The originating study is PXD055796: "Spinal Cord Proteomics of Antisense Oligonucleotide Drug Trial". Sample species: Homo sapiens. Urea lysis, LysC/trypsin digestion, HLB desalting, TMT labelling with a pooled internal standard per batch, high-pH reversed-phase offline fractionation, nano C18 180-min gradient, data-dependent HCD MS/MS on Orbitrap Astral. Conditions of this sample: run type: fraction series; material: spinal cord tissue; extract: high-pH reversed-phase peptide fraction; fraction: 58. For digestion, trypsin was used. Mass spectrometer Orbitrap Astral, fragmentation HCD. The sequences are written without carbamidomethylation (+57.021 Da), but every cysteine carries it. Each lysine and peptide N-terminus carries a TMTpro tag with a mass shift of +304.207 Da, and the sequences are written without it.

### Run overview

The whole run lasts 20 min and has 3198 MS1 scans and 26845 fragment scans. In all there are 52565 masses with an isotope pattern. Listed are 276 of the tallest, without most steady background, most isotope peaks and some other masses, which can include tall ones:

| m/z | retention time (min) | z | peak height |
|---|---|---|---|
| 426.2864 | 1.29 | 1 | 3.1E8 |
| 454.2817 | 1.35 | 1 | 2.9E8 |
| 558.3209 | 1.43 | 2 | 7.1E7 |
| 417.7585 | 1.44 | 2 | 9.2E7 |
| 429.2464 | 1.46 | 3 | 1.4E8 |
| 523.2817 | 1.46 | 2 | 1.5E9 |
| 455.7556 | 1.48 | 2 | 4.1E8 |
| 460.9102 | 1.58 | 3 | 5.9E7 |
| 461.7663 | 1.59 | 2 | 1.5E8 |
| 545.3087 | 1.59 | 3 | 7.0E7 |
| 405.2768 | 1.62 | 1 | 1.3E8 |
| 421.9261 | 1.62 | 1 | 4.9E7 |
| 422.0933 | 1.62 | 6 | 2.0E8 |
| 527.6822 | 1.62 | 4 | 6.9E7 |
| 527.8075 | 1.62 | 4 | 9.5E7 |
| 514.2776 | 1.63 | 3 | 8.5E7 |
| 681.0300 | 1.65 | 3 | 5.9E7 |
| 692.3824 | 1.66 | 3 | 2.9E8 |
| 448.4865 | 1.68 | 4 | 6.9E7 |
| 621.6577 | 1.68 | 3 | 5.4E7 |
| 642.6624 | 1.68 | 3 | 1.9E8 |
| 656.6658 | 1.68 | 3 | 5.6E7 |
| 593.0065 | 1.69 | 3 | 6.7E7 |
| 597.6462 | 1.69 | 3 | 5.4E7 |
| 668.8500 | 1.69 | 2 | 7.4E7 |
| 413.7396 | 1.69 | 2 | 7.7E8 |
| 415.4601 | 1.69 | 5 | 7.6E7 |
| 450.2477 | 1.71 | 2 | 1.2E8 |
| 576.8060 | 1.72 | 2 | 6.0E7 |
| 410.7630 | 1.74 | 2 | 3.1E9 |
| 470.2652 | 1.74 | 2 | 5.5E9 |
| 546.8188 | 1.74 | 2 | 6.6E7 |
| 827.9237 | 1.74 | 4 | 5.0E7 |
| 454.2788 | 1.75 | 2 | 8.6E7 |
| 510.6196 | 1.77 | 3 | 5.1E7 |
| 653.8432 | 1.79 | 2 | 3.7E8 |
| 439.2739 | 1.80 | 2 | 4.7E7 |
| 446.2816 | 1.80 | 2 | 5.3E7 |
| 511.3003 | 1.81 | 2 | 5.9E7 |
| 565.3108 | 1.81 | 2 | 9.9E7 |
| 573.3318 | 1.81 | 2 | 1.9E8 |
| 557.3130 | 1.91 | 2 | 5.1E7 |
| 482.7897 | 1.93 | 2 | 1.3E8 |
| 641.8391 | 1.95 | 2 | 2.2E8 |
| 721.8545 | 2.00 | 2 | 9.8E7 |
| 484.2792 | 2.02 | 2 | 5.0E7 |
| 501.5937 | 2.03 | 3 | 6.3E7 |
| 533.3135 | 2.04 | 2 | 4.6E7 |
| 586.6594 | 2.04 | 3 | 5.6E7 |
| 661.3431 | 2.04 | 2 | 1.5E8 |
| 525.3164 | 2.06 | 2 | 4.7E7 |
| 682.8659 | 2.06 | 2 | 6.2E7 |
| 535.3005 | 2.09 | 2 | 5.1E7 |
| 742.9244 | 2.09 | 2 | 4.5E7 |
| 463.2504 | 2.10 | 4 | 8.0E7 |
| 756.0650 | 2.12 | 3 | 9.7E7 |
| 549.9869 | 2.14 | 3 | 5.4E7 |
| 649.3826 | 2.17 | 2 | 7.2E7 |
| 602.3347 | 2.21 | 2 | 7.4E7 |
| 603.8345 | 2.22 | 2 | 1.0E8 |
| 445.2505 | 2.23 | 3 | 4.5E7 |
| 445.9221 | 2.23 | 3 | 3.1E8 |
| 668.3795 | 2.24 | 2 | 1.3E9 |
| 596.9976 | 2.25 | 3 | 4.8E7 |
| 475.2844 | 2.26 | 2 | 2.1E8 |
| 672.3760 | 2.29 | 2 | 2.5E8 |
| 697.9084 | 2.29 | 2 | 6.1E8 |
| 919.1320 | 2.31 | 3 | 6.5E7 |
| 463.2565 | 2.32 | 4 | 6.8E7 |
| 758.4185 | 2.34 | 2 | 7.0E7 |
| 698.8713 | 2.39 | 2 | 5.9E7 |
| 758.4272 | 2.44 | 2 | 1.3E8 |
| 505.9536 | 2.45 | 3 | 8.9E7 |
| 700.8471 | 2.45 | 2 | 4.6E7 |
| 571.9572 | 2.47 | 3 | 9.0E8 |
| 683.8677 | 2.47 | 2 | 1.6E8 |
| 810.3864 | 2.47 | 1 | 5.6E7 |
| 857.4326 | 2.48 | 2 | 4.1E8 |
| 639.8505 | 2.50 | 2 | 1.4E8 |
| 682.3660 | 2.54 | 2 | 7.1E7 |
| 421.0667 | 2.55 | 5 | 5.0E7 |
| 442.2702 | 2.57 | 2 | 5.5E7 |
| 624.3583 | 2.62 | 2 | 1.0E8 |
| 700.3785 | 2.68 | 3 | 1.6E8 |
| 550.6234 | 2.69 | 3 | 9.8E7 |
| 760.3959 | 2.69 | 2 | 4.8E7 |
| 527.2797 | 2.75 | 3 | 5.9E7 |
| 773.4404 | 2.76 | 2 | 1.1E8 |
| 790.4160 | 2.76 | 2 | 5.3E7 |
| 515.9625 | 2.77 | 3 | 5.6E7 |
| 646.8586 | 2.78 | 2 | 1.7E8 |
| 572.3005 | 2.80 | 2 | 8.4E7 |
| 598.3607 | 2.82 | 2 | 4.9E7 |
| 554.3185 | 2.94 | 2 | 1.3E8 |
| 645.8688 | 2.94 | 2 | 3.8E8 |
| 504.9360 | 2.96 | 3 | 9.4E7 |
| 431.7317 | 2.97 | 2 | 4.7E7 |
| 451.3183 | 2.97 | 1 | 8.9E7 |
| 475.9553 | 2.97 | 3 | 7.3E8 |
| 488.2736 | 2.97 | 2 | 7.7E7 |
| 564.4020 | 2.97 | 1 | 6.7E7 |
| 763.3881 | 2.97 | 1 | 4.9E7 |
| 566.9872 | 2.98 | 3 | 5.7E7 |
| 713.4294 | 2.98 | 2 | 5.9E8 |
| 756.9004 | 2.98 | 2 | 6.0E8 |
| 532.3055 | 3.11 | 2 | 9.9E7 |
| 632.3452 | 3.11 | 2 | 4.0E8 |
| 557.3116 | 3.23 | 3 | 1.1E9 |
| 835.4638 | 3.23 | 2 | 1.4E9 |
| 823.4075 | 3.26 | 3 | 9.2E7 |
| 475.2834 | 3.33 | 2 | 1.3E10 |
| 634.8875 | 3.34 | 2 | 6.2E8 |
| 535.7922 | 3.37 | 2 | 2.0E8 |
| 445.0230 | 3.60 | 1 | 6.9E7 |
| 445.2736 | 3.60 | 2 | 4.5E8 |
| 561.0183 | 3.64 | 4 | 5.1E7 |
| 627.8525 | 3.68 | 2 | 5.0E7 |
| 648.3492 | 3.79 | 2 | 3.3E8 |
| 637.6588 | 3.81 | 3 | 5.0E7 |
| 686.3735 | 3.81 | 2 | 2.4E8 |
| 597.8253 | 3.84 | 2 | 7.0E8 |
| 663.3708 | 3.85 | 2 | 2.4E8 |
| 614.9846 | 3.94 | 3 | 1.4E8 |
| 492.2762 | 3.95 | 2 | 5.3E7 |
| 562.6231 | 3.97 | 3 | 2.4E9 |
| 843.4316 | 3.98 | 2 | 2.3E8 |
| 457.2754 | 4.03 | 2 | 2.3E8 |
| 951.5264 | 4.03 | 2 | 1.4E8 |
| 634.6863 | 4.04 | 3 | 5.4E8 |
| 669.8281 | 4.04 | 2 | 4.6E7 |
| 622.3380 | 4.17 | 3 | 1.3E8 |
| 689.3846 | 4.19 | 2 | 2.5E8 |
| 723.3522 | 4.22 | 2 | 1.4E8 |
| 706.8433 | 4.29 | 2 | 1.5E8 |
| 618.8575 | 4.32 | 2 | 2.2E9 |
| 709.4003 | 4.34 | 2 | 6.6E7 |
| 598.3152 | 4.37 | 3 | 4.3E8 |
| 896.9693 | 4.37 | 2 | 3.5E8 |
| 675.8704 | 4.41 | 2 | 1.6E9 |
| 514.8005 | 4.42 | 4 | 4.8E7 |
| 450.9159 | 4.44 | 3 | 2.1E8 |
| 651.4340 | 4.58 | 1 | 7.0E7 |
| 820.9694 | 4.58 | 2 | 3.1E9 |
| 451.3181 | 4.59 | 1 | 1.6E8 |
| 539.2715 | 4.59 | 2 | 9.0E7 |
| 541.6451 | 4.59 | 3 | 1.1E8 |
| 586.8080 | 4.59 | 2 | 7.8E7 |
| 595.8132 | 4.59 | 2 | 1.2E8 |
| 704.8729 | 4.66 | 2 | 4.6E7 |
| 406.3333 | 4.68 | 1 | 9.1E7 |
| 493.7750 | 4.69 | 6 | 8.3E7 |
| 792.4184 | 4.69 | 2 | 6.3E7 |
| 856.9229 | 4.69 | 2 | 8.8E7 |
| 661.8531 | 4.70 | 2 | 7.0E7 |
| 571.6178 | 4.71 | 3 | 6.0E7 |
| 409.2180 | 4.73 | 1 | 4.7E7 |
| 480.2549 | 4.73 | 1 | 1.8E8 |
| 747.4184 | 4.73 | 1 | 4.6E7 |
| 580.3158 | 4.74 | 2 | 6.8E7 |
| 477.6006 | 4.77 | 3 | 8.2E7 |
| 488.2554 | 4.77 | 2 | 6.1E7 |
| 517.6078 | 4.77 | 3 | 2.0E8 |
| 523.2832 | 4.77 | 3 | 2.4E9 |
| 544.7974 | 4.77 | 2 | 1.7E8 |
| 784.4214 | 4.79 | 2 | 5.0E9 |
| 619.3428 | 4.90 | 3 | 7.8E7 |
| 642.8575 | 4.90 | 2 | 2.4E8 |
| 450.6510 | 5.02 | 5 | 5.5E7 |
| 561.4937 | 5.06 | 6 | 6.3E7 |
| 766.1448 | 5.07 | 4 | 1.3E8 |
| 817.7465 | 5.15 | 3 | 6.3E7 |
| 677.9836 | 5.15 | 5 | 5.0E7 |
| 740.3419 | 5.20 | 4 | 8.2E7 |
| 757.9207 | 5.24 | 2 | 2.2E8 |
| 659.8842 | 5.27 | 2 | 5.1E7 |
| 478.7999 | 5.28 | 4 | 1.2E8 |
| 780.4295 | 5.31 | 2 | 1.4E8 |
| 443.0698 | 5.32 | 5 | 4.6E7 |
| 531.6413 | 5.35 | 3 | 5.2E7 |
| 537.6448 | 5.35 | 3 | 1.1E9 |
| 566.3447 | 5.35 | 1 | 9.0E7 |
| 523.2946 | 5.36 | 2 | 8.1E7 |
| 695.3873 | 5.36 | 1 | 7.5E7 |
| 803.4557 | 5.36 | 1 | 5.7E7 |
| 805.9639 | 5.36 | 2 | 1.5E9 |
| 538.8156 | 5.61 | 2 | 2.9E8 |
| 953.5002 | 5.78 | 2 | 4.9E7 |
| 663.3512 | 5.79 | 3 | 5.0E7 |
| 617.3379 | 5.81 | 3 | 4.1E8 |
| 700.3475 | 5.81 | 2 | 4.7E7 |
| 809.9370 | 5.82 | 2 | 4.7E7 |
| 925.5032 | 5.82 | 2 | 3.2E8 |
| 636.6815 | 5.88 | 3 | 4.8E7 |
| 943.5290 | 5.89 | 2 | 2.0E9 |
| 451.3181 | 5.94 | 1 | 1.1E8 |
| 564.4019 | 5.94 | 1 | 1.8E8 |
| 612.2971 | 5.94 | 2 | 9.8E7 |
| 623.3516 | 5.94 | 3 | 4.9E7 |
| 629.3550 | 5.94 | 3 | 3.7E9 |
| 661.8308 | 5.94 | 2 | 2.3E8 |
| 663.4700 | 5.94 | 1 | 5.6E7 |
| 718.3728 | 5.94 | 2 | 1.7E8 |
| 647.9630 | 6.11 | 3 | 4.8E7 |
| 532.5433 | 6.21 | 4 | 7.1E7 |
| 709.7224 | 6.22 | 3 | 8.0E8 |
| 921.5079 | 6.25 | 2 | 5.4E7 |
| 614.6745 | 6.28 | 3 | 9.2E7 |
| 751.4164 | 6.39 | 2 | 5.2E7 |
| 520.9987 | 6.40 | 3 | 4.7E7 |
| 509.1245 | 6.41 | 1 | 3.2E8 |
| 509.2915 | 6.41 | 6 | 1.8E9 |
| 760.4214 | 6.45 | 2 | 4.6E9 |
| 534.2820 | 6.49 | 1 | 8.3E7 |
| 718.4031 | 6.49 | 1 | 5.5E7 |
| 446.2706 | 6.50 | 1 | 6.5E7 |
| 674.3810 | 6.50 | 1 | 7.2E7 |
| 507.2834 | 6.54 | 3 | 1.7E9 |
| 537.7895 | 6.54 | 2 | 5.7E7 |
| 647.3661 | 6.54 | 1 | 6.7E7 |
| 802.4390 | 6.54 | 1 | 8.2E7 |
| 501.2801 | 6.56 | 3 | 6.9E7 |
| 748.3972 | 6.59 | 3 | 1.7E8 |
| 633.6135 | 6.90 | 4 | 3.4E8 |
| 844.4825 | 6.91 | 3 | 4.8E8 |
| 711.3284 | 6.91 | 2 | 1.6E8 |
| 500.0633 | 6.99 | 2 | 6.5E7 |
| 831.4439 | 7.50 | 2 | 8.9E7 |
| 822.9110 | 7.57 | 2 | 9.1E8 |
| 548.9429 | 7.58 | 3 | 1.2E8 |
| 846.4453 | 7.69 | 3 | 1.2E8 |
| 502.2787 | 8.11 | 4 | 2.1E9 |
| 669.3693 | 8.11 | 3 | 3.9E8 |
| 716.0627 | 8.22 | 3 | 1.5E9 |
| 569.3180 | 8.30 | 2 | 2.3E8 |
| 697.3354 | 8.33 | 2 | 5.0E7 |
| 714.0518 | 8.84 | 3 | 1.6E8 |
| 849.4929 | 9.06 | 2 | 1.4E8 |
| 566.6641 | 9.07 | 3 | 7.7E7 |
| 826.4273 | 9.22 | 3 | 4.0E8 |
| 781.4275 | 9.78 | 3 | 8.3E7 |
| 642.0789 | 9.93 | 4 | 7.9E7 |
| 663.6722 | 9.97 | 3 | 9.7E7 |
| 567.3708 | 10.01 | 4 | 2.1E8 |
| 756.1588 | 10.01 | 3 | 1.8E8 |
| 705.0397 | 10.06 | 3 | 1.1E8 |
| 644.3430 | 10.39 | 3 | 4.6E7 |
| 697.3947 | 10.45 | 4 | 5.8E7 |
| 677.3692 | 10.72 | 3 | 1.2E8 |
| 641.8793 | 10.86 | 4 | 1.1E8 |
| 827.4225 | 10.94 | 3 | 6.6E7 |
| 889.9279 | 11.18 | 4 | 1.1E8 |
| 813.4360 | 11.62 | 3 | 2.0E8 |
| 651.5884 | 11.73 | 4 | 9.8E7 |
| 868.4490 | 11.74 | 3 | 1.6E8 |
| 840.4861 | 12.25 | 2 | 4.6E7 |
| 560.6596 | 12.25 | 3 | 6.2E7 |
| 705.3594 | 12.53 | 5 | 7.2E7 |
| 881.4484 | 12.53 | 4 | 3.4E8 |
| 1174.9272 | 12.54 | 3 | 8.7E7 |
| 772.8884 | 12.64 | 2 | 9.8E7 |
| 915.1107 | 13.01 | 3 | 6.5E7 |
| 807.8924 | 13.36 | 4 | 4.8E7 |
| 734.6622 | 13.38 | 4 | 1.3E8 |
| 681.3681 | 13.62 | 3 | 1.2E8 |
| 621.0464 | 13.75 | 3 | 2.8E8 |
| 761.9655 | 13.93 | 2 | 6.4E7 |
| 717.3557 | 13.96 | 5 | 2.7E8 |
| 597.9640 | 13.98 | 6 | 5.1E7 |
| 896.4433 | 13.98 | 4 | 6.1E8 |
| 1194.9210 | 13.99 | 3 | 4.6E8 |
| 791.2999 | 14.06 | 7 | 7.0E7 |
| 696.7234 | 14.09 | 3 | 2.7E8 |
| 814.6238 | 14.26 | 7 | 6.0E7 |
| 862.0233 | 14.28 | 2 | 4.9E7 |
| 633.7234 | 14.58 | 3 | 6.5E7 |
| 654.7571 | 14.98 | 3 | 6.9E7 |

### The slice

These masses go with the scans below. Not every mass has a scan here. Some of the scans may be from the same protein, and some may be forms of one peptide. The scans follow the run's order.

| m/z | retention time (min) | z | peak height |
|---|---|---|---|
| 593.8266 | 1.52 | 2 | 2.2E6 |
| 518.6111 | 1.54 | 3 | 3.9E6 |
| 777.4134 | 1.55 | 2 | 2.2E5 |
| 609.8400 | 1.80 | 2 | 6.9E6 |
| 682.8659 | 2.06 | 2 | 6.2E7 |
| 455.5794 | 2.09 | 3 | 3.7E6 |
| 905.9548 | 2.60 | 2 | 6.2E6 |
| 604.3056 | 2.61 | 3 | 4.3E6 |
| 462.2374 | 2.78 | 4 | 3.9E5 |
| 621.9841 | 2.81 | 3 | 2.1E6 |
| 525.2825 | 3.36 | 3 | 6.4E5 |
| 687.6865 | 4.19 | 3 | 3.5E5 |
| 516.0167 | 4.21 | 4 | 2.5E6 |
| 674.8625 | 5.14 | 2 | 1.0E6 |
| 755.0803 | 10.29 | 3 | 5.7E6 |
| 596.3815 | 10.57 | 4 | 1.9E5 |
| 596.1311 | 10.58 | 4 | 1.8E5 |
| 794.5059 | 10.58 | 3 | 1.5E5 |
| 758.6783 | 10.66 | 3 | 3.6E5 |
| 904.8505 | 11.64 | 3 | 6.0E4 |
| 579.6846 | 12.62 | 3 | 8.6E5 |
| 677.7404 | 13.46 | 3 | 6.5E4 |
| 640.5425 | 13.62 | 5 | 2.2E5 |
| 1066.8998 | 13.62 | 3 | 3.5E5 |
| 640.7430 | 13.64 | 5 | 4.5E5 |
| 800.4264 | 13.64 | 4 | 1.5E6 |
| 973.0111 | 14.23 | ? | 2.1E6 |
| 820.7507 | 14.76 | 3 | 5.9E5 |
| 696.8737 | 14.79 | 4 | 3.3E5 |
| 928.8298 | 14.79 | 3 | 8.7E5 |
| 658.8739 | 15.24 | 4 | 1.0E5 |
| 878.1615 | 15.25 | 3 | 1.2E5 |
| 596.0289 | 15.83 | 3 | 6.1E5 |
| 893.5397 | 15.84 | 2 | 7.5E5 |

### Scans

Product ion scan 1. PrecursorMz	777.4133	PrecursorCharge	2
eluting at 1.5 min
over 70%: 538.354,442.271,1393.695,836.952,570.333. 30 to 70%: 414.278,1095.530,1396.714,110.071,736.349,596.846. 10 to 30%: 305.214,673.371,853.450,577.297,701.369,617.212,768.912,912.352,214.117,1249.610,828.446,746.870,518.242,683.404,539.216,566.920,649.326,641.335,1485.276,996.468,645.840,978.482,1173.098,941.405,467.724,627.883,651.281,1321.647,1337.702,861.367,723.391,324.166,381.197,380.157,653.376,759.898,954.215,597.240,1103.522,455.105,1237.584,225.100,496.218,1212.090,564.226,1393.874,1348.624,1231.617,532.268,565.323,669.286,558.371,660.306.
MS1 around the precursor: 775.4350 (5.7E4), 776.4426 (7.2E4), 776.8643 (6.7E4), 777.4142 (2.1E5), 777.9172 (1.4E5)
Fragment matches: y2 at 538.354 | y3 at 653.376 | y5 at 853.450 | b1 at 442.271 | b2 at 570.333 | b3 at 701.369 | b7 at 1103.522 | y7-NH3 at 1095.530 | a1 at 414.278 | a3 at 673.371 | precursor-NH3++ at 768.912 | immonium H at 110.071 | cleaved tag at 305.214
Likeliest peptide: HQMAEDSK (0.99)
From: Formin-binding protein 1 (FNBP1, Q96RU3)

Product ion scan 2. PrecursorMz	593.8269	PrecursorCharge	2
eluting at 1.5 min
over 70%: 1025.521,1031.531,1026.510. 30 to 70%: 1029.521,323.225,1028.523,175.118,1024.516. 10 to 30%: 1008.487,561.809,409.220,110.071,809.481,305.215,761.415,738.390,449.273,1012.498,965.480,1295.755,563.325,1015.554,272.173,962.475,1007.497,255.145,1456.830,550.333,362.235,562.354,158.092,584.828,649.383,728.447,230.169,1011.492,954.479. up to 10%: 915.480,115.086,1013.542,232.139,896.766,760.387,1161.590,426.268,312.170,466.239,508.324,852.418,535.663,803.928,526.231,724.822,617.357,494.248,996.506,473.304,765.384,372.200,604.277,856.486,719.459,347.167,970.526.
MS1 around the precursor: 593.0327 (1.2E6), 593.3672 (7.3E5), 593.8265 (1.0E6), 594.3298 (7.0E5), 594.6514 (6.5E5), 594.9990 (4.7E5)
Fragment matches: y1 at 175.118 | y2 at 272.173 | y8 at 738.390 | b1 at 362.235 | b2 at 449.273 | b4 at 617.357 | b6 at 761.415 | b8 at 915.480 | y1-NH3 at 158.092 | y2-NH3 at 255.145 | y3-NH3 at 312.170 | y4-NH3 at 409.220 | y5-NH3 at 466.239 | precursor-H2O++ at 584.828 | cleaved tag at 305.215
Likeliest peptide: GSPASGPGPR (0.99)
From: Thymidine kinase 2, mitochondrial (TK2, O00142)

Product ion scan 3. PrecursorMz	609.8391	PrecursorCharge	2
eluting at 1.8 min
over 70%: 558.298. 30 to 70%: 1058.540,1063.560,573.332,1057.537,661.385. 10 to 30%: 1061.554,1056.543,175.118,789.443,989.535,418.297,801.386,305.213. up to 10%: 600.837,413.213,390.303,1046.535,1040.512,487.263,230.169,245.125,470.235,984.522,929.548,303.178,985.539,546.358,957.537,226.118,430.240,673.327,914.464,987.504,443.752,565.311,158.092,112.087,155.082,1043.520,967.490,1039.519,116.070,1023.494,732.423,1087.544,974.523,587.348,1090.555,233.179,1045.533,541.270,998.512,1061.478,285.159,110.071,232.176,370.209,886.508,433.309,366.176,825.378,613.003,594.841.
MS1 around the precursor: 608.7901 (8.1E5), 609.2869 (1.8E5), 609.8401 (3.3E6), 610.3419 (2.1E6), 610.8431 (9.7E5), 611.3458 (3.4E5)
Fragment matches: y1 at 175.118 | y4 at 430.240 | y5 at 487.263 | y6 at 558.298 | y7 at 673.327 | y8 at 801.386 | b1 at 418.297 | b2 at 546.358 | b3 at 661.385 | b4 at 732.423 | b5 at 789.443 | b7 at 957.537 | y1-NH3 at 158.092 | y2-NH3 at 245.125 | y4-NH3 at 413.213 | y5-NH3 at 470.235 | y6-NH3 at 541.270 | a1 at 390.303 | precursor-H2O++ at 600.837 | int GP at 155.082 | int AGP at 226.118 | immonium R-NH3 at 112.087 | cleaved tag at 305.213
Likeliest peptide: IQDAGPASR (0.99)
From: Zinc finger CCCH-type antiviral protein 1 (ZC3HAV1, Q7Z2W4)

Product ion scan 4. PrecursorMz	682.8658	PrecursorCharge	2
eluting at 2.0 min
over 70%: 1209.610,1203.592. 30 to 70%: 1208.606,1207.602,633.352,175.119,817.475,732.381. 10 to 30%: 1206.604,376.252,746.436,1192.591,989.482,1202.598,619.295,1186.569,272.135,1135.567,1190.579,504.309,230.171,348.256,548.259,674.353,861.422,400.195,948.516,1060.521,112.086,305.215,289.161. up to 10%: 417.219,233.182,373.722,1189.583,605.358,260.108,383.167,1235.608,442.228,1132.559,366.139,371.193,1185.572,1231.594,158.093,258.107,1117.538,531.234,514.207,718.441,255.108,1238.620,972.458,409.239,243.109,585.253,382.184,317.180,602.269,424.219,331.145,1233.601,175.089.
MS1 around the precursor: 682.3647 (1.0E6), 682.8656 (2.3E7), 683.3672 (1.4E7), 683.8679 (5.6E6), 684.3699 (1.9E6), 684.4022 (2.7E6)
Fragment matches: y1 at 175.119 | y2 at 289.161 | y3 at 417.219 | y4 at 548.259 | y5 at 619.295 | y6 at 732.381 | y7 at 861.422 | y8 at 989.482 | b1 at 376.252 | b2 at 504.309 | b3 at 633.352 | b4 at 746.436 | b5 at 817.475 | b6 at 948.516 | y1-NH3 at 158.093 | y2-NH3 at 272.135 | y3-NH3 at 400.195 | y4-NH3 at 531.234 | y5-NH3 at 602.269 | y8-NH3 at 972.458 | a1 at 348.256 | a3 at 605.358 | a4 at 718.441 | precursor-NH3++ at 674.353 | int AMQ at 331.145 | int QEI at 371.193 | int QEIA at 442.228 | immonium R-NH3 at 112.086 | cleaved tag at 305.215
Likeliest peptide: AQEIAMQNR (0.99)
From: Methylcrotonoyl-CoA carboxylase beta chain, mitochondrial (MCCC2, Q9HCC0)

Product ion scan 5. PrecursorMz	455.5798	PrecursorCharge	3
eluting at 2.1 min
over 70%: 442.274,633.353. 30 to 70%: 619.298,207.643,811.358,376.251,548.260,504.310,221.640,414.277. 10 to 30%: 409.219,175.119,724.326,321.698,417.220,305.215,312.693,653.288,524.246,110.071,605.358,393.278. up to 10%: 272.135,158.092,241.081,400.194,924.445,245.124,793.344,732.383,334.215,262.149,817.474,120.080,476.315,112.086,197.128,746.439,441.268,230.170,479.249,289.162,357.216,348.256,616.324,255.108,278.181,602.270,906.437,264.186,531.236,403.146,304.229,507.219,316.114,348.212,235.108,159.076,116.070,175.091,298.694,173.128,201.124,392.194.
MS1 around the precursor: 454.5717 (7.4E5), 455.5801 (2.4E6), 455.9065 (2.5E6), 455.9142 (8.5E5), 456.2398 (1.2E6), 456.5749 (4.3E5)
The same neutral mass as scan 4, in a different charge state and at about the same time. Recurring here: that scan's b4, b5, y1, y2, y3, y4, y5 and y6.
Fragment matches: y1 at 175.119 | y2 at 289.162 | y3 at 417.220 | y4 at 548.260 | y5 at 619.298 | y6 at 732.383 | b1 at 376.251 | b2 at 504.310 | b3 at 633.353 | b4 at 746.439 | b5 at 817.474 | y1-NH3 at 158.092 | y2-NH3 at 272.135 | y3-NH3 at 400.194 | y4-NH3 at 531.236 | y5-NH3 at 602.270 | b3-NH3 at 616.324 | a1 at 348.256 | a2 at 476.315 | a3 at 605.358 | immonium R-NH3 at 112.086 | cleaved tag at 305.215
Likeliest peptide: AQEIAMQNR (0.99)
From: Methylcrotonoyl-CoA carboxylase beta chain, mitochondrial (MCCC2, Q9HCC0)
Looks chimeric with: HLSAEDFSR [z=3] - y2 at 262.149 | y3 at 409.219 | y4 at 524.246 | y5 at 653.288 | y6 at 724.326 | y7 at 811.358 | y8 at 924.445

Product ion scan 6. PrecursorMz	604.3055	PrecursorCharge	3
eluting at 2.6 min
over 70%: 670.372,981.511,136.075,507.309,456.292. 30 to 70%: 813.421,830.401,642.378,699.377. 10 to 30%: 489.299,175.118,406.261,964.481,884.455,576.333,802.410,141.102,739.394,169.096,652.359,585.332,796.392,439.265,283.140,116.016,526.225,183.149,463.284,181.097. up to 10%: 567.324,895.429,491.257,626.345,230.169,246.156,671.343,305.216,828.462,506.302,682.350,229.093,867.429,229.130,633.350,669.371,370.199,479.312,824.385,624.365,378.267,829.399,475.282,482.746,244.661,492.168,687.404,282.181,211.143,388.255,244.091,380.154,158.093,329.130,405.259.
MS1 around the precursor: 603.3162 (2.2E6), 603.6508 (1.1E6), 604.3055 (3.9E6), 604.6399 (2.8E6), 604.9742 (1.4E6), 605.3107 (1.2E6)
Fragment matches: y1 at 175.118 | y2 at 246.156 | y4 at 456.292 | y5 at 585.332 | y6 at 699.377 | y7 at 813.421 | y8 at 884.455 | y9 at 981.511 | y9++ at 491.257 | b1 at 406.261 | b2 at 507.309 | b3 at 670.372 | b4 at 830.401 | y1-NH3 at 158.093 | y2-NH3 at 229.130 | y4-NH3 at 439.265 | y5-H2O at 567.324 | y6-NH3 at 682.350 | y7-NH3 at 796.392 | y8-NH3 at 867.429 | y9-NH3 at 964.481 | y9-NH3++ at 482.746 | b2-H2O at 489.299 | b3-H2O at 652.359 | a1 at 378.267 | a2 at 479.312 | a3 at 642.378 | a4 at 802.410 | int PA-CO at 141.102 | int PA at 169.096 | int PI-CO at 183.149 | int PI at 211.143 | int NN at 229.093 | int NE at 244.091 | int PIA at 282.181 | int PAN at 283.140 | int PANNE at 526.225 | immonium Y at 136.075 | cleaved tag at 305.216
Likeliest peptide: TTYCPANNEPIAR (0.99)
From: Alpha-aminoadipic semialdehyde dehydrogenase (ALDH7A1, P49419)

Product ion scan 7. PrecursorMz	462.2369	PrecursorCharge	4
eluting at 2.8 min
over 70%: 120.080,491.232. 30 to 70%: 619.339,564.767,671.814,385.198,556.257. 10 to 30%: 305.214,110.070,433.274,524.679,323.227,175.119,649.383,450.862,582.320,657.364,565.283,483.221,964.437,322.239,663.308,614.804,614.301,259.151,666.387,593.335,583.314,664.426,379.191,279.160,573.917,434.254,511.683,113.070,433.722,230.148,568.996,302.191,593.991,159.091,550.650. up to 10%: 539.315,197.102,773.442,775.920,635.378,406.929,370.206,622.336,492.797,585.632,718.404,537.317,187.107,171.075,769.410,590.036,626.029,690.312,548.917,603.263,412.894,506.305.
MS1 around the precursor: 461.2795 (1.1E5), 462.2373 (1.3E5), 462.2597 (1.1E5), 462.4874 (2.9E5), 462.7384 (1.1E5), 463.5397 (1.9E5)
Fragment matches: y1 at 175.119 | y6++ at 385.198 | y8++ at 491.232 | y9++ at 564.767 | y10++ at 614.301 | y11++ at 671.814 | b1 at 433.274 | b3 at 619.339 | b4 at 718.404 | y8-NH3 at 964.437 | y9-NH3++ at 556.257 | y11-NH3++ at 663.308 | int PDRD[Dehydrated]H at 603.263 | immonium H at 110.070 | immonium F at 120.080 | cleaved tag at 305.214 | y10++ isotope at 614.804
Likeliest peptide: QADVFPDRD[Dehydrated]HFGR (0.65); alternatively QADVFPD[Dehydrated]RDHFGR (0.10)
From: Methylcrotonoyl-CoA carboxylase beta chain, mitochondrial (MCCC2, Q9HCC0), if the peptide is right

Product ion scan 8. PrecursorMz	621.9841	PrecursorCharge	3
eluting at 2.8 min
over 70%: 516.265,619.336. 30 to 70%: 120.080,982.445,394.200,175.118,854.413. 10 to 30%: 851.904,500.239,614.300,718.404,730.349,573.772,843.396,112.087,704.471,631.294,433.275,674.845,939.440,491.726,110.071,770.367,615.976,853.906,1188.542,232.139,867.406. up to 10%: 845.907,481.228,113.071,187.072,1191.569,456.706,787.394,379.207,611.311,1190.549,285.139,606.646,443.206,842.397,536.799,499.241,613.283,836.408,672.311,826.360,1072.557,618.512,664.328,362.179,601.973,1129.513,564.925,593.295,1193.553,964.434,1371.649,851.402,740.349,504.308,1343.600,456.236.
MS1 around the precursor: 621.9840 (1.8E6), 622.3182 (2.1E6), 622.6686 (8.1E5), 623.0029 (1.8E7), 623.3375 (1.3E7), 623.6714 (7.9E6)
Fragment matches: y1 at 175.118 | y2 at 232.139 | y3 at 379.207 | y4 at 516.265 | y5 at 631.294 | y6 at 787.394 | y6++ at 394.200 | y8++ at 500.239 | y9++ at 573.772 | b1 at 433.275 | b2 at 504.308 | b3 at 619.336 | b4 at 718.404 | b9++ at 674.845 | y3-NH3 at 362.179 | y4-NH3 at 499.241 | y5-H2O at 613.283 | y6-NH3 at 770.367 | y7-NH3++ at 443.206 | y8-NH3 at 982.445 | y8-NH3++ at 491.726 | y9-NH3 at 1129.513 | y10-H2O++ at 614.300 | y11-NH3 at 1343.600 | y11-NH3++ at 672.311 | b12-H2O++ at 836.408 | precursor-H2O+++ at 615.976 | int AD at 187.072 | immonium H at 110.071 | immonium R-NH3 at 112.087 | immonium F at 120.080
Likeliest peptide: QADVFPDRDHFGR (0.99)
From: Methylcrotonoyl-CoA carboxylase beta chain, mitochondrial (MCCC2, Q9HCC0)

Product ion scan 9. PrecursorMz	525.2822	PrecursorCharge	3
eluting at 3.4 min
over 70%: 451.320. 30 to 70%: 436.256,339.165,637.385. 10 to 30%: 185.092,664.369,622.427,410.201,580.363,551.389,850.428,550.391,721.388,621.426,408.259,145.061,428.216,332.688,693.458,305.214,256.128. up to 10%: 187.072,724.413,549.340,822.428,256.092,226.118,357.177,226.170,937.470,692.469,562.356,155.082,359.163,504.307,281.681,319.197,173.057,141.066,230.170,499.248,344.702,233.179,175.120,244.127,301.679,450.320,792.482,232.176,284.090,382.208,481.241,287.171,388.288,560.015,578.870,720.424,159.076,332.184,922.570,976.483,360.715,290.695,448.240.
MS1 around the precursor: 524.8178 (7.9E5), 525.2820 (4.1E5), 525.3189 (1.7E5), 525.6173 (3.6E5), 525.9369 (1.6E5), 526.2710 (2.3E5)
Fragment matches: y1 at 451.320 | y2 at 580.363 | y3 at 637.385 | y3++ at 319.197 | y4 at 724.413 | b1 at 436.256 | b2 at 549.340 | b3 at 664.369 | b4 at 721.388 | b5 at 850.428 | b6 at 937.470 | y2-H2O at 562.356 | y2-H2O++ at 281.681 | b7-H2O at 976.483 | a1 at 408.259 | int SG at 145.061 | int GE-CO at 159.076 | int DG at 173.057 | int GE at 187.072 | cleaved tag at 305.214
Likeliest peptide: MIDGESGEK (0.99)
From: Voltage-dependent calcium channel subunit alpha-2/delta-1 (CACNA2D1, P54289)

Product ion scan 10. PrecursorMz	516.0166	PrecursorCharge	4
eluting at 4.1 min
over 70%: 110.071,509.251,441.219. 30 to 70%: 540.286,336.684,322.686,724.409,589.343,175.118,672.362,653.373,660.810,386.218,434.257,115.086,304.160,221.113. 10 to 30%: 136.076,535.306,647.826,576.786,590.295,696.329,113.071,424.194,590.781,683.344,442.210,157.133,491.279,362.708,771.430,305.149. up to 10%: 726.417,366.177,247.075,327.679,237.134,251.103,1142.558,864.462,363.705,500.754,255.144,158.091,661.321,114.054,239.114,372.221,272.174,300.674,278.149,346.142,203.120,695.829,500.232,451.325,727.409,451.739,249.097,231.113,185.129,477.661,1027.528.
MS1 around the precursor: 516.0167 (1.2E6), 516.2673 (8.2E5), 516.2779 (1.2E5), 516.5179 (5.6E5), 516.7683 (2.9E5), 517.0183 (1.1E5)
Fragment matches: y1 at 175.118 | y2 at 304.160 | y3 at 441.219 | y3++ at 221.113 | y4 at 540.286 | y5 at 653.373 | y6 at 724.409 | y6++ at 362.708 | b1 at 434.257 | b2 at 535.306 | b3 at 672.362 | b3++ at 336.684 | b4 at 771.430 | b4++ at 386.218 | b5++ at 451.739 | b6++ at 509.251 | b7++ at 590.781 | y1-NH3 at 158.091 | y3-NH3 at 424.194 | b3-H2O++ at 327.679 | int AL-CO at 157.133 | int AL at 185.129 | int VM-CO at 203.120 | int VM at 231.113 | int HV at 237.134 | int TH at 239.114 | int MD at 247.075 | int VMD at 346.142 | int VHE at 366.177 | immonium H at 110.071 | immonium Y at 136.076
Likeliest peptide: ETHVMDYRALVHER as its M+1 isotope (0.90)
From: Proteasome activator complex subunit 2 (PSME2, Q9UL46)

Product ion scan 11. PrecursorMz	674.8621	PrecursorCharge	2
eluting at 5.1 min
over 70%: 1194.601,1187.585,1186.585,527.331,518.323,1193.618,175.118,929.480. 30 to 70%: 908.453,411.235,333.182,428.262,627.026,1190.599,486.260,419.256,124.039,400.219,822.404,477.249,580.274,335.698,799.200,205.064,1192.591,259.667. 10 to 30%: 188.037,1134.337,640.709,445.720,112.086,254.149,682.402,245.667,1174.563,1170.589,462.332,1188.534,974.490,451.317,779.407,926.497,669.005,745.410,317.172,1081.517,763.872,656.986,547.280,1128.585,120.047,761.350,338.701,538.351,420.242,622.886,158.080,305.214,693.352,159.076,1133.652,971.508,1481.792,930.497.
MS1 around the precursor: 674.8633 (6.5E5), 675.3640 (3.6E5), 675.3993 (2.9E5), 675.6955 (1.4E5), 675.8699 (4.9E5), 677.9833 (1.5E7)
Fragment matches: y1 at 175.118 | y4 at 428.262 | y5 at 527.331 | y8 at 929.480 | b1 at 420.242 | b2 at 580.274 | b3 at 693.352 | b4 at 822.404 | y4-NH3 at 411.235 | int VPG at 254.149 | immonium R-NH3 at 112.086 | cleaved tag at 305.214
Likeliest peptide: DCIEVPGVR (0.99)
From: VIP36-like protein (LMAN2L, Q9H0V9)

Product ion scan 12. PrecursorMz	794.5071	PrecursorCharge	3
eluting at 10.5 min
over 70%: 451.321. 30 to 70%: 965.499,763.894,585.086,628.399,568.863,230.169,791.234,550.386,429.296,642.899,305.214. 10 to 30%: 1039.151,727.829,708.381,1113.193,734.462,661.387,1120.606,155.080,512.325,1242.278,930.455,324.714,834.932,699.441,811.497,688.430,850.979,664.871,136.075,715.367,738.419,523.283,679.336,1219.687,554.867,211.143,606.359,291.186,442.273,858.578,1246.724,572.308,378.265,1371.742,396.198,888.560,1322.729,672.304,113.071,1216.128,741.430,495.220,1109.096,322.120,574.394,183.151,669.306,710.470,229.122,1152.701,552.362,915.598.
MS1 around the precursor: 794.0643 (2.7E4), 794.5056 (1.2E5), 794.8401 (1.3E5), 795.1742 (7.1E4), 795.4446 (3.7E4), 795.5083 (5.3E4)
Fragment matches: y1 at 451.321 | y2 at 550.386 | y5++ at 429.296 | b4++ at 512.325 | b5++ at 568.863 | b8++ at 734.462 | b10++ at 811.497 | cleaved tag at 305.214
Likeliest peptide: KQGTIFLAGPPLVK (0.98)
From: Methylcrotonoyl-CoA carboxylase beta chain, mitochondrial (MCCC2, Q9HCC0)

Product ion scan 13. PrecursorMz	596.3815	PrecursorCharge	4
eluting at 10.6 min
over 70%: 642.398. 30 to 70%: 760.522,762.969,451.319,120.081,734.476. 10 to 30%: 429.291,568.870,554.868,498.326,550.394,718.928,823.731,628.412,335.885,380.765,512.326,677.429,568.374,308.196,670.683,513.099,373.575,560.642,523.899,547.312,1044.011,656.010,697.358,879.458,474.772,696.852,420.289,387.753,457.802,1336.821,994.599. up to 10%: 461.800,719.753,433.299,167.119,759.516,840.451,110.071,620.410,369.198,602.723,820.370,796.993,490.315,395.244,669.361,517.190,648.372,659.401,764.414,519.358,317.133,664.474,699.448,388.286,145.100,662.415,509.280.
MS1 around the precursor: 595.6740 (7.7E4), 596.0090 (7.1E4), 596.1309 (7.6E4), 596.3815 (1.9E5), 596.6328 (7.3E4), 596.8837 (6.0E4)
Fragment matches: y1 at 451.319 | y2 at 550.394 | y4 at 760.522 | y4++ at 380.765 | y5++ at 429.291 | y6++ at 457.802 | b3++ at 461.800 | b4++ at 512.326 | b5++ at 568.870 | b6++ at 642.398 | b9++ at 762.969 | int PPL at 308.196 | immonium F at 120.081
Likeliest peptide: KQGTIFLAGPPLVK as its M+1 isotope (0.99)
From: Methylcrotonoyl-CoA carboxylase beta chain, mitochondrial (MCCC2, Q9HCC0)

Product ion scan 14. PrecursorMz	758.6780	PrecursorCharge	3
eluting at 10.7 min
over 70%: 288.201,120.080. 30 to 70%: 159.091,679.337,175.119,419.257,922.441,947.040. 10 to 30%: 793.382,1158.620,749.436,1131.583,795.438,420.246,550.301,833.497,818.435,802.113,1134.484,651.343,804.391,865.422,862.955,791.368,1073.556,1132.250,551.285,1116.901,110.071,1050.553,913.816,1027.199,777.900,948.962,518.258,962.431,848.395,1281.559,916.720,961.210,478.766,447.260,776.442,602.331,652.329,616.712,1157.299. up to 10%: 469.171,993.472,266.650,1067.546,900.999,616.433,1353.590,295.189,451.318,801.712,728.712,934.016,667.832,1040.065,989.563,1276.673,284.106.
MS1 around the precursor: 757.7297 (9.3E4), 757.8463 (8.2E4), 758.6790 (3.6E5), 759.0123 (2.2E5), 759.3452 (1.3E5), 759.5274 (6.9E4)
Fragment matches: y1 at 175.119 | y2 at 288.201 | y4 at 518.258 | y6 at 791.368 | y7 at 848.395 | y8 at 962.431 | y10 at 1134.484 | y11 at 1281.559 | b1 at 419.257 | b2 at 550.301 | b3 at 679.337 | b4 at 865.422 | b5 at 922.441 | b6 at 993.472 | a3 at 651.343 | immonium F at 120.080 | immonium W at 159.091
Likeliest peptide: NMEWGAFGDNGCLDDIR (0.99)
From: Hexokinase-1 (HK1, P19367)

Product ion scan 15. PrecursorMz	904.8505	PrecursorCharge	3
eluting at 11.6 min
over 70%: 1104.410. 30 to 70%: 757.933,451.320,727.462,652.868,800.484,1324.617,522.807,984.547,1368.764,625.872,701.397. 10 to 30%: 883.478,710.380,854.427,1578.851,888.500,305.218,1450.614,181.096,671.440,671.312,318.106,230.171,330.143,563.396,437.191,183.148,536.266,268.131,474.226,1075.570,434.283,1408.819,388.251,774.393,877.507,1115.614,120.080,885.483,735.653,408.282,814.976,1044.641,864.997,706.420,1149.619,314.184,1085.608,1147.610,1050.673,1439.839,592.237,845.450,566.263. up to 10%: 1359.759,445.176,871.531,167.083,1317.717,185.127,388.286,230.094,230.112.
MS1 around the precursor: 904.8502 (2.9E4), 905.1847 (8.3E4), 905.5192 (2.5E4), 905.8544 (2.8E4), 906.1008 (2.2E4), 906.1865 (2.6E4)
Fragment matches: y1 at 451.320 | y3 at 727.462 | y5 at 984.547 | y6 at 1085.608 | y9 at 1408.819 | b3++ at 522.807 | b5++ at 652.868 | b6++ at 701.397 | b7++ at 757.933 | b9++ at 864.997 | immonium F at 120.080
Likeliest peptide: CFKPYPLITPCYIK (0.99)
From: Formin-2 (FMN2, Q9NZ56)

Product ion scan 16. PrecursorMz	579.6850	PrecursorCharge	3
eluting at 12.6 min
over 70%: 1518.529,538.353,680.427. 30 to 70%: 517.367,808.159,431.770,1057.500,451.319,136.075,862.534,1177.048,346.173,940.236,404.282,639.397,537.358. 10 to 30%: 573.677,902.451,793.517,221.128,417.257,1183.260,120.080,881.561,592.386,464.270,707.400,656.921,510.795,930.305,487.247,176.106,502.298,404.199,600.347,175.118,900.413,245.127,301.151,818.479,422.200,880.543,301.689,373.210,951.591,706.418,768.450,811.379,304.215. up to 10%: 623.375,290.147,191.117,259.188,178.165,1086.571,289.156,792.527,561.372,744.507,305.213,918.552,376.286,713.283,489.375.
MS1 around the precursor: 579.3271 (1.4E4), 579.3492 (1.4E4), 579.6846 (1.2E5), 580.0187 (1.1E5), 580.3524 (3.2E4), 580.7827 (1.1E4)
Fragment matches: y1 at 451.319 | y2 at 538.353 | y3 at 639.397 | b1 at 404.282 | b2 at 517.367 | b3 at 680.427 | b4 at 793.517 | b5 at 880.543 | b6 at 951.591 | y4-H2O at 768.450 | b5-H2O at 862.534 | a1 at 376.286 | a2 at 489.375 | precursor-H2O+++ at 573.677 | immonium F at 120.080 | immonium Y at 136.075 | cleaved tag at 305.213
Likeliest peptide: VLYLSAFTSK (0.99)
From: Thy-1 membrane glycoprotein (THY1, P04216)

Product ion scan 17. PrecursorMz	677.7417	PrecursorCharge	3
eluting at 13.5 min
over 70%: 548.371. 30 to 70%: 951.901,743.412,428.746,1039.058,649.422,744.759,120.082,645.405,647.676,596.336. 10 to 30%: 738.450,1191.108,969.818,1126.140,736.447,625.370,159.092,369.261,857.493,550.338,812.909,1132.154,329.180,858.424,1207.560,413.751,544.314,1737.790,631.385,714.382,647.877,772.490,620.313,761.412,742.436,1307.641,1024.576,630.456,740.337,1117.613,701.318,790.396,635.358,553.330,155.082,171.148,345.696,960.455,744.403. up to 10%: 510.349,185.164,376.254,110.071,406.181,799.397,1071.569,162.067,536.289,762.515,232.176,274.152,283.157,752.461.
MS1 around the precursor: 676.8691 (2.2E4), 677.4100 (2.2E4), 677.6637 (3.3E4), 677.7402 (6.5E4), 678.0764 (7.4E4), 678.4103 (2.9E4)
Fragment matches: y2 at 548.371 | y3 at 649.422 | y4 at 762.515 | b3 at 596.336 | b4 at 743.412 | b7 at 1071.569 | int ISQ at 329.180 | immonium F at 120.082
Likeliest peptide: GSFFISQVVLTPK (0.99)
From: PI-PLC X domain-containing protein 3 (PLCXD3, Q63HM9)

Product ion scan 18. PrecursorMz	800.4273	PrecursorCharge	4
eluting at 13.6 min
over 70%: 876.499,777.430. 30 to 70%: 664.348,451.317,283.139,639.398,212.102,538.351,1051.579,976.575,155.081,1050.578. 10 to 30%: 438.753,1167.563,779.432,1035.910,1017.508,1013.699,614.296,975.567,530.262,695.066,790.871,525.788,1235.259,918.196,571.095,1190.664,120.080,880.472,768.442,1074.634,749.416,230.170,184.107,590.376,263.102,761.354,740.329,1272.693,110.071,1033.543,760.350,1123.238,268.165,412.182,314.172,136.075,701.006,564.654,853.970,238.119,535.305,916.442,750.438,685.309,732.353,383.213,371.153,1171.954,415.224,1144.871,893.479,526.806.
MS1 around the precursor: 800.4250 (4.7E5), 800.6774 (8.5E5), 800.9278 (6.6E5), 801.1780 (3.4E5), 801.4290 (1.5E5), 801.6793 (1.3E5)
Fragment matches: y1 at 451.317 | y2 at 538.351 | y3 at 639.398 | y4 at 768.442 | y7 at 1050.578 | y7++ at 525.788 | b2 at 535.305 | b3 at 664.348 | b4 at 777.430 | b5 at 876.499 | b6 at 975.567 | b7 at 1074.634 | y4-H2O at 750.438 | y7-NH3 at 1033.543 | b9-H2O at 1272.693 | int PGI at 268.165 | int PNA at 283.139 | int VVD at 314.172 | int DTPG at 371.153 | int PNAE at 412.182 | int PGIFD at 530.262 | immonium F at 120.080
Likeliest peptide: ETELVVVDTPGIFDTEVPNAETSK (0.90)
From: GTPase IMAP family member 4 (GIMAP4, Q9NUV9)

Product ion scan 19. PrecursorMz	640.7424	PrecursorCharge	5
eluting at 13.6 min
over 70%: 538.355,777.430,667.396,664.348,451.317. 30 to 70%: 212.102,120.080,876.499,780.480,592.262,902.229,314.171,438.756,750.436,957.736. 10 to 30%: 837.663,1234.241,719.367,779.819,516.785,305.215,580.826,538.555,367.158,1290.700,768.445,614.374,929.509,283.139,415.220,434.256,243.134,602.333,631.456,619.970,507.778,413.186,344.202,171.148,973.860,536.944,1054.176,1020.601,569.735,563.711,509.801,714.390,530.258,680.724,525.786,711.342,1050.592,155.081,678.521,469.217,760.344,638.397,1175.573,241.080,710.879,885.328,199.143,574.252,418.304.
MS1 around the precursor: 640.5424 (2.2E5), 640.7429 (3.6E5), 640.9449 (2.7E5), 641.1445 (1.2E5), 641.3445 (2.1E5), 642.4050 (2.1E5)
Fragment matches: y1 at 451.317 | y2 at 538.355 | y4 at 768.445 | y7 at 1050.592 | y7++ at 525.786 | b1 at 434.256 | b3 at 664.348 | b4 at 777.430 | b5 at 876.499 | b9 at 1290.700 | y4-H2O at 750.436 | y7-H2O++ at 516.785 | int PNA at 283.139 | int VVD at 314.171 | int VVDT at 415.220 | int PGIFD at 530.258 | immonium F at 120.080 | cleaved tag at 305.215
Likeliest peptide: ETELVVVDTPGIFDTEVPNAETSK as its M+1 isotope (0.90)
From: GTPase IMAP family member 4 (GIMAP4, Q9NUV9)

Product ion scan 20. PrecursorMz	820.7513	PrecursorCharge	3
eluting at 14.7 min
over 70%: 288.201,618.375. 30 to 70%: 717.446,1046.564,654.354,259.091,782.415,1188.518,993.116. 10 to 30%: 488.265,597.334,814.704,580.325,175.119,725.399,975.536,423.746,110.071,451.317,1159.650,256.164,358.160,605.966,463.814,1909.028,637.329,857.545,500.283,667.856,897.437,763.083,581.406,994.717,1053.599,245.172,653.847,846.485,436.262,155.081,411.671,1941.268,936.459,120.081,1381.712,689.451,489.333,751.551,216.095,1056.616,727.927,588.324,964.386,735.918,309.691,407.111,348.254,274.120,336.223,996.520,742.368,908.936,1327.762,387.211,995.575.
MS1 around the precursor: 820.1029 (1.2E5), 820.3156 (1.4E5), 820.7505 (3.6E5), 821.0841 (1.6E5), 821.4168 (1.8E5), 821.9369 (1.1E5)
Fragment matches: y1 at 175.119 | y2 at 288.201 | y4 at 500.283 | y5 at 597.334 | y6 at 654.354 | y7 at 725.399 | y8 at 782.415 | y9 at 897.437 | y11 at 1188.518 | b2 at 489.333 | b3 at 618.375 | b4 at 717.446 | b5 at 846.485 | b6 at 975.536 | b7 at 1046.564 | b8 at 1159.650 | y6-NH3 at 637.329 | a1 at 348.254 | a4 at 689.451 | int GP at 155.081 | int EE at 259.091 | int LC at 274.120 | int EVE at 358.160
Likeliest peptide: ALEVEEALLCMDGAGPPDLR (0.99)
From: Thymidine phosphorylase (TYMP, P19971)

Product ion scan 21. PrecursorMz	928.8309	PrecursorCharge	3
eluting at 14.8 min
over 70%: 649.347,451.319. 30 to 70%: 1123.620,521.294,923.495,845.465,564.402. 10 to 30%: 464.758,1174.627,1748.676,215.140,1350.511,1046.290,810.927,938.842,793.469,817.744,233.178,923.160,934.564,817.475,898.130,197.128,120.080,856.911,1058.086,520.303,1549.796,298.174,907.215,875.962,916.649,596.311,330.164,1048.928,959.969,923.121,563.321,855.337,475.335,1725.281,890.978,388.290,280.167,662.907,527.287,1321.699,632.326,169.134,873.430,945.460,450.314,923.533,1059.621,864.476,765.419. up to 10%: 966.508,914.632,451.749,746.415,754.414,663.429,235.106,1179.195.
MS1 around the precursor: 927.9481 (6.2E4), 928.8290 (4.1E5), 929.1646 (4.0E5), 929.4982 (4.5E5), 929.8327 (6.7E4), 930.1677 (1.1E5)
Fragment matches: y1 at 451.319 | y2 at 564.402 | y4 at 793.469 | b2 at 520.303 | b3 at 649.347 | b5 at 845.465 | b8 at 1174.627 | b9 at 1321.699 | b11 at 1549.796 | b3-NH3 at 632.326 | a5 at 817.475 | precursor-NH3+++ at 923.160 | int PVT-H2O at 280.167 | int PVT at 298.174 | int TLD at 330.164 | immonium F at 120.080 | precursor-NH3+++ isotope at 923.495
Likeliest peptide: SQEPVTLDFLDAELENDIK (0.99)
From: Voltage-dependent calcium channel subunit alpha-2/delta-1 (CACNA2D1, P54289)

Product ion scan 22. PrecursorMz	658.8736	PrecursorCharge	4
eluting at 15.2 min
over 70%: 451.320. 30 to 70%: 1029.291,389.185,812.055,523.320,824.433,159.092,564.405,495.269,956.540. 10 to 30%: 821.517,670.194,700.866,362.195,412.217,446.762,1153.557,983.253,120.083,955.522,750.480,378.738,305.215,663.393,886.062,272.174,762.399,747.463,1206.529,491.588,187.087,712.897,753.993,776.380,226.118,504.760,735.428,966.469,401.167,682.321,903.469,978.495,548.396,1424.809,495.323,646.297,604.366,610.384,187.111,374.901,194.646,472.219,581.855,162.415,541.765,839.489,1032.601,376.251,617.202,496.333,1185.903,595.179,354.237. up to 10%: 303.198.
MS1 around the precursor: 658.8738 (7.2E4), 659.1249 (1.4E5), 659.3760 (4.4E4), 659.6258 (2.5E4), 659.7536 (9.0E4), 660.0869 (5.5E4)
Fragment matches: y1 at 451.320 | y2 at 564.405 | y3 at 750.480 | y4 at 821.517 | y11++ at 839.489 | b1 at 376.251 | b2 at 523.320 | b6 at 955.522 | b5-H2O at 824.433 | a2 at 495.323 | int PQY at 389.185 | int PQYAW at 646.297 | immonium F at 120.083 | immonium W at 159.092 | cleaved tag at 305.215
Likeliest peptide: AFMSTLLINQPQYAWLK (0.90)
From: Alpha-aminoadipic semialdehyde dehydrogenase (ALDH7A1, P49419)

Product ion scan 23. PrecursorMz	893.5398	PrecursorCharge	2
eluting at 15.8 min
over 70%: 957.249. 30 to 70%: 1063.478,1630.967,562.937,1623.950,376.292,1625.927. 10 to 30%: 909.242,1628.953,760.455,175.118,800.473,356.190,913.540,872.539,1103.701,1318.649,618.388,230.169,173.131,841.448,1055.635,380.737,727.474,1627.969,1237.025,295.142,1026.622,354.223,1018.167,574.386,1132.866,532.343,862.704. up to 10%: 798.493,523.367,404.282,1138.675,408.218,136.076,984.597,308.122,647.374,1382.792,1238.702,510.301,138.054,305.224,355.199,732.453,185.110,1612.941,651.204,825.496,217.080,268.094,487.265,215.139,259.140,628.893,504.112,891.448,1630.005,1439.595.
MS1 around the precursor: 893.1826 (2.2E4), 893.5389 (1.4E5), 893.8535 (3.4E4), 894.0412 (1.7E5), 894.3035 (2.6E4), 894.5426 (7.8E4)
Fragment matches: y1 at 175.118 | y4 at 487.265 | y7 at 800.473 | y8 at 913.540 | y9 at 1026.622 | y12 at 1382.792 | b1 at 404.282 | b3 at 647.374 | b4 at 760.455 | y2-NH3 at 259.140 | y3-NH3 at 356.190 | b7-H2O at 1055.635 | a1 at 376.292 | a4 at 732.453
Likeliest peptide: VNELLLSILNPTR (0.99)
From: Protein zer-1 homolog (ZER1, Q7Z7L7)

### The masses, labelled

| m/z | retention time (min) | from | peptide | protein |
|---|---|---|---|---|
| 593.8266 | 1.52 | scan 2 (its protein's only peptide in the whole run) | GSPASGPGPR | TK2 (rests on one peptide) |
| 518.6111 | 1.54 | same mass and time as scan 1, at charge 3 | HQMAEDSK | FNBP1 |
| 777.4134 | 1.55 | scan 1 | HQMAEDSK | FNBP1 |
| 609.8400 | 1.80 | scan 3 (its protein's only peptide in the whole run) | IQDAGPASR | ZC3HAV1 (rests on one peptide) |
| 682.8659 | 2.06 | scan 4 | AQEIAMQNR | MCCC2 |
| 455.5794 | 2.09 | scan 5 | AQEIAMQNR | MCCC2 |
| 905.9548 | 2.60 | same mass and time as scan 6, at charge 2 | TTYCPANNEPIAR | ALDH7A1 |
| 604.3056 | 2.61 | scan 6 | TTYCPANNEPIAR | ALDH7A1 |
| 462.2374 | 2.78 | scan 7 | QADVFPDRD[Dehydrated]HFGR (uncertain) | MCCC2, if the peptide is right |
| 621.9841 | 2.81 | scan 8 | QADVFPDRDHFGR | MCCC2 |
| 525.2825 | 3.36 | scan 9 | MIDGESGEK | CACNA2D1 |
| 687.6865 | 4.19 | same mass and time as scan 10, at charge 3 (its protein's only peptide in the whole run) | ETHVMDYRALVHER as its M+1 isotope | PSME2 (rests on one peptide) |
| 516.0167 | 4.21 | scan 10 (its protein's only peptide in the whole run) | ETHVMDYRALVHER as its M+1 isotope | PSME2 (rests on one peptide) |
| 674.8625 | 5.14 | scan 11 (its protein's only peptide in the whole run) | DCIEVPGVR | LMAN2L (rests on one peptide) |
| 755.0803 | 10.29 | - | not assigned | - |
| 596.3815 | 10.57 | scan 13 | KQGTIFLAGPPLVK as its M+1 isotope | MCCC2 |
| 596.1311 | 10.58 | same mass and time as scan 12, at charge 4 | KQGTIFLAGPPLVK | MCCC2 |
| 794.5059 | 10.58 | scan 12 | KQGTIFLAGPPLVK | MCCC2 |
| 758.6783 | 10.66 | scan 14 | NMEWGAFGDNGCLDDIR | HK1 |
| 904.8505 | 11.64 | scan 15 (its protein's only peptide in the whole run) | CFKPYPLITPCYIK | FMN2 (rests on one peptide) |
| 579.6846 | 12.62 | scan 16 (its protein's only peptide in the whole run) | VLYLSAFTSK | THY1 (rests on one peptide) |
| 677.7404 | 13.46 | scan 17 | GSFFISQVVLTPK | PLCXD3 |
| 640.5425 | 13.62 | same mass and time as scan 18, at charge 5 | ETELVVVDTPGIFDTEVPNAETSK | GIMAP4 |
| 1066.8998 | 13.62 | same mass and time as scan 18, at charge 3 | ETELVVVDTPGIFDTEVPNAETSK | GIMAP4 |
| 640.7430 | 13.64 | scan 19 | ETELVVVDTPGIFDTEVPNAETSK as its M+1 isotope | GIMAP4 |
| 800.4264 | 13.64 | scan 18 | ETELVVVDTPGIFDTEVPNAETSK | GIMAP4 |
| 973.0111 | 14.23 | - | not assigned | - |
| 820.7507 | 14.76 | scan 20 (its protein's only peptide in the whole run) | ALEVEEALLCMDGAGPPDLR | TYMP (rests on one peptide) |
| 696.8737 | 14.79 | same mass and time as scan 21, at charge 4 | SQEPVTLDFLDAELENDIK | CACNA2D1 |
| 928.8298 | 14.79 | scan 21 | SQEPVTLDFLDAELENDIK | CACNA2D1 |
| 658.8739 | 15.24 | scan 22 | AFMSTLLINQPQYAWLK | ALDH7A1 |
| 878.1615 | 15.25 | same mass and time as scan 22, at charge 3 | AFMSTLLINQPQYAWLK | ALDH7A1 |
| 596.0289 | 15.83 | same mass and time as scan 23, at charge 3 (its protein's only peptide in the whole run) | VNELLLSILNPTR | ZER1 (rests on one peptide) |
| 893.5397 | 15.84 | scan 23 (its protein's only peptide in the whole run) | VNELLLSILNPTR | ZER1 (rests on one peptide) |

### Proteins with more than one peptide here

- Scans 4, 5, 8, 12 and 13: 3 peptides of Methylcrotonoyl-CoA carboxylase beta chain, mitochondrial (MCCC2, Q9HCC0). These scans cover residues 156-164, 181-193 and 235-248 of its 563 residues. Scan 7 may belong here too.
- Scans 6 and 22: 2 peptides of Alpha-aminoadipic semialdehyde dehydrogenase (ALDH7A1, P49419). These scans cover residues 27-43 and 67-79 of its 539 residues.
- Scans 9 and 21: 2 peptides of Voltage-dependent calcium channel subunit alpha-2/delta-1 (CACNA2D1, P54289). These scans cover residues 553-571 and 578-586 of its 1103 residues.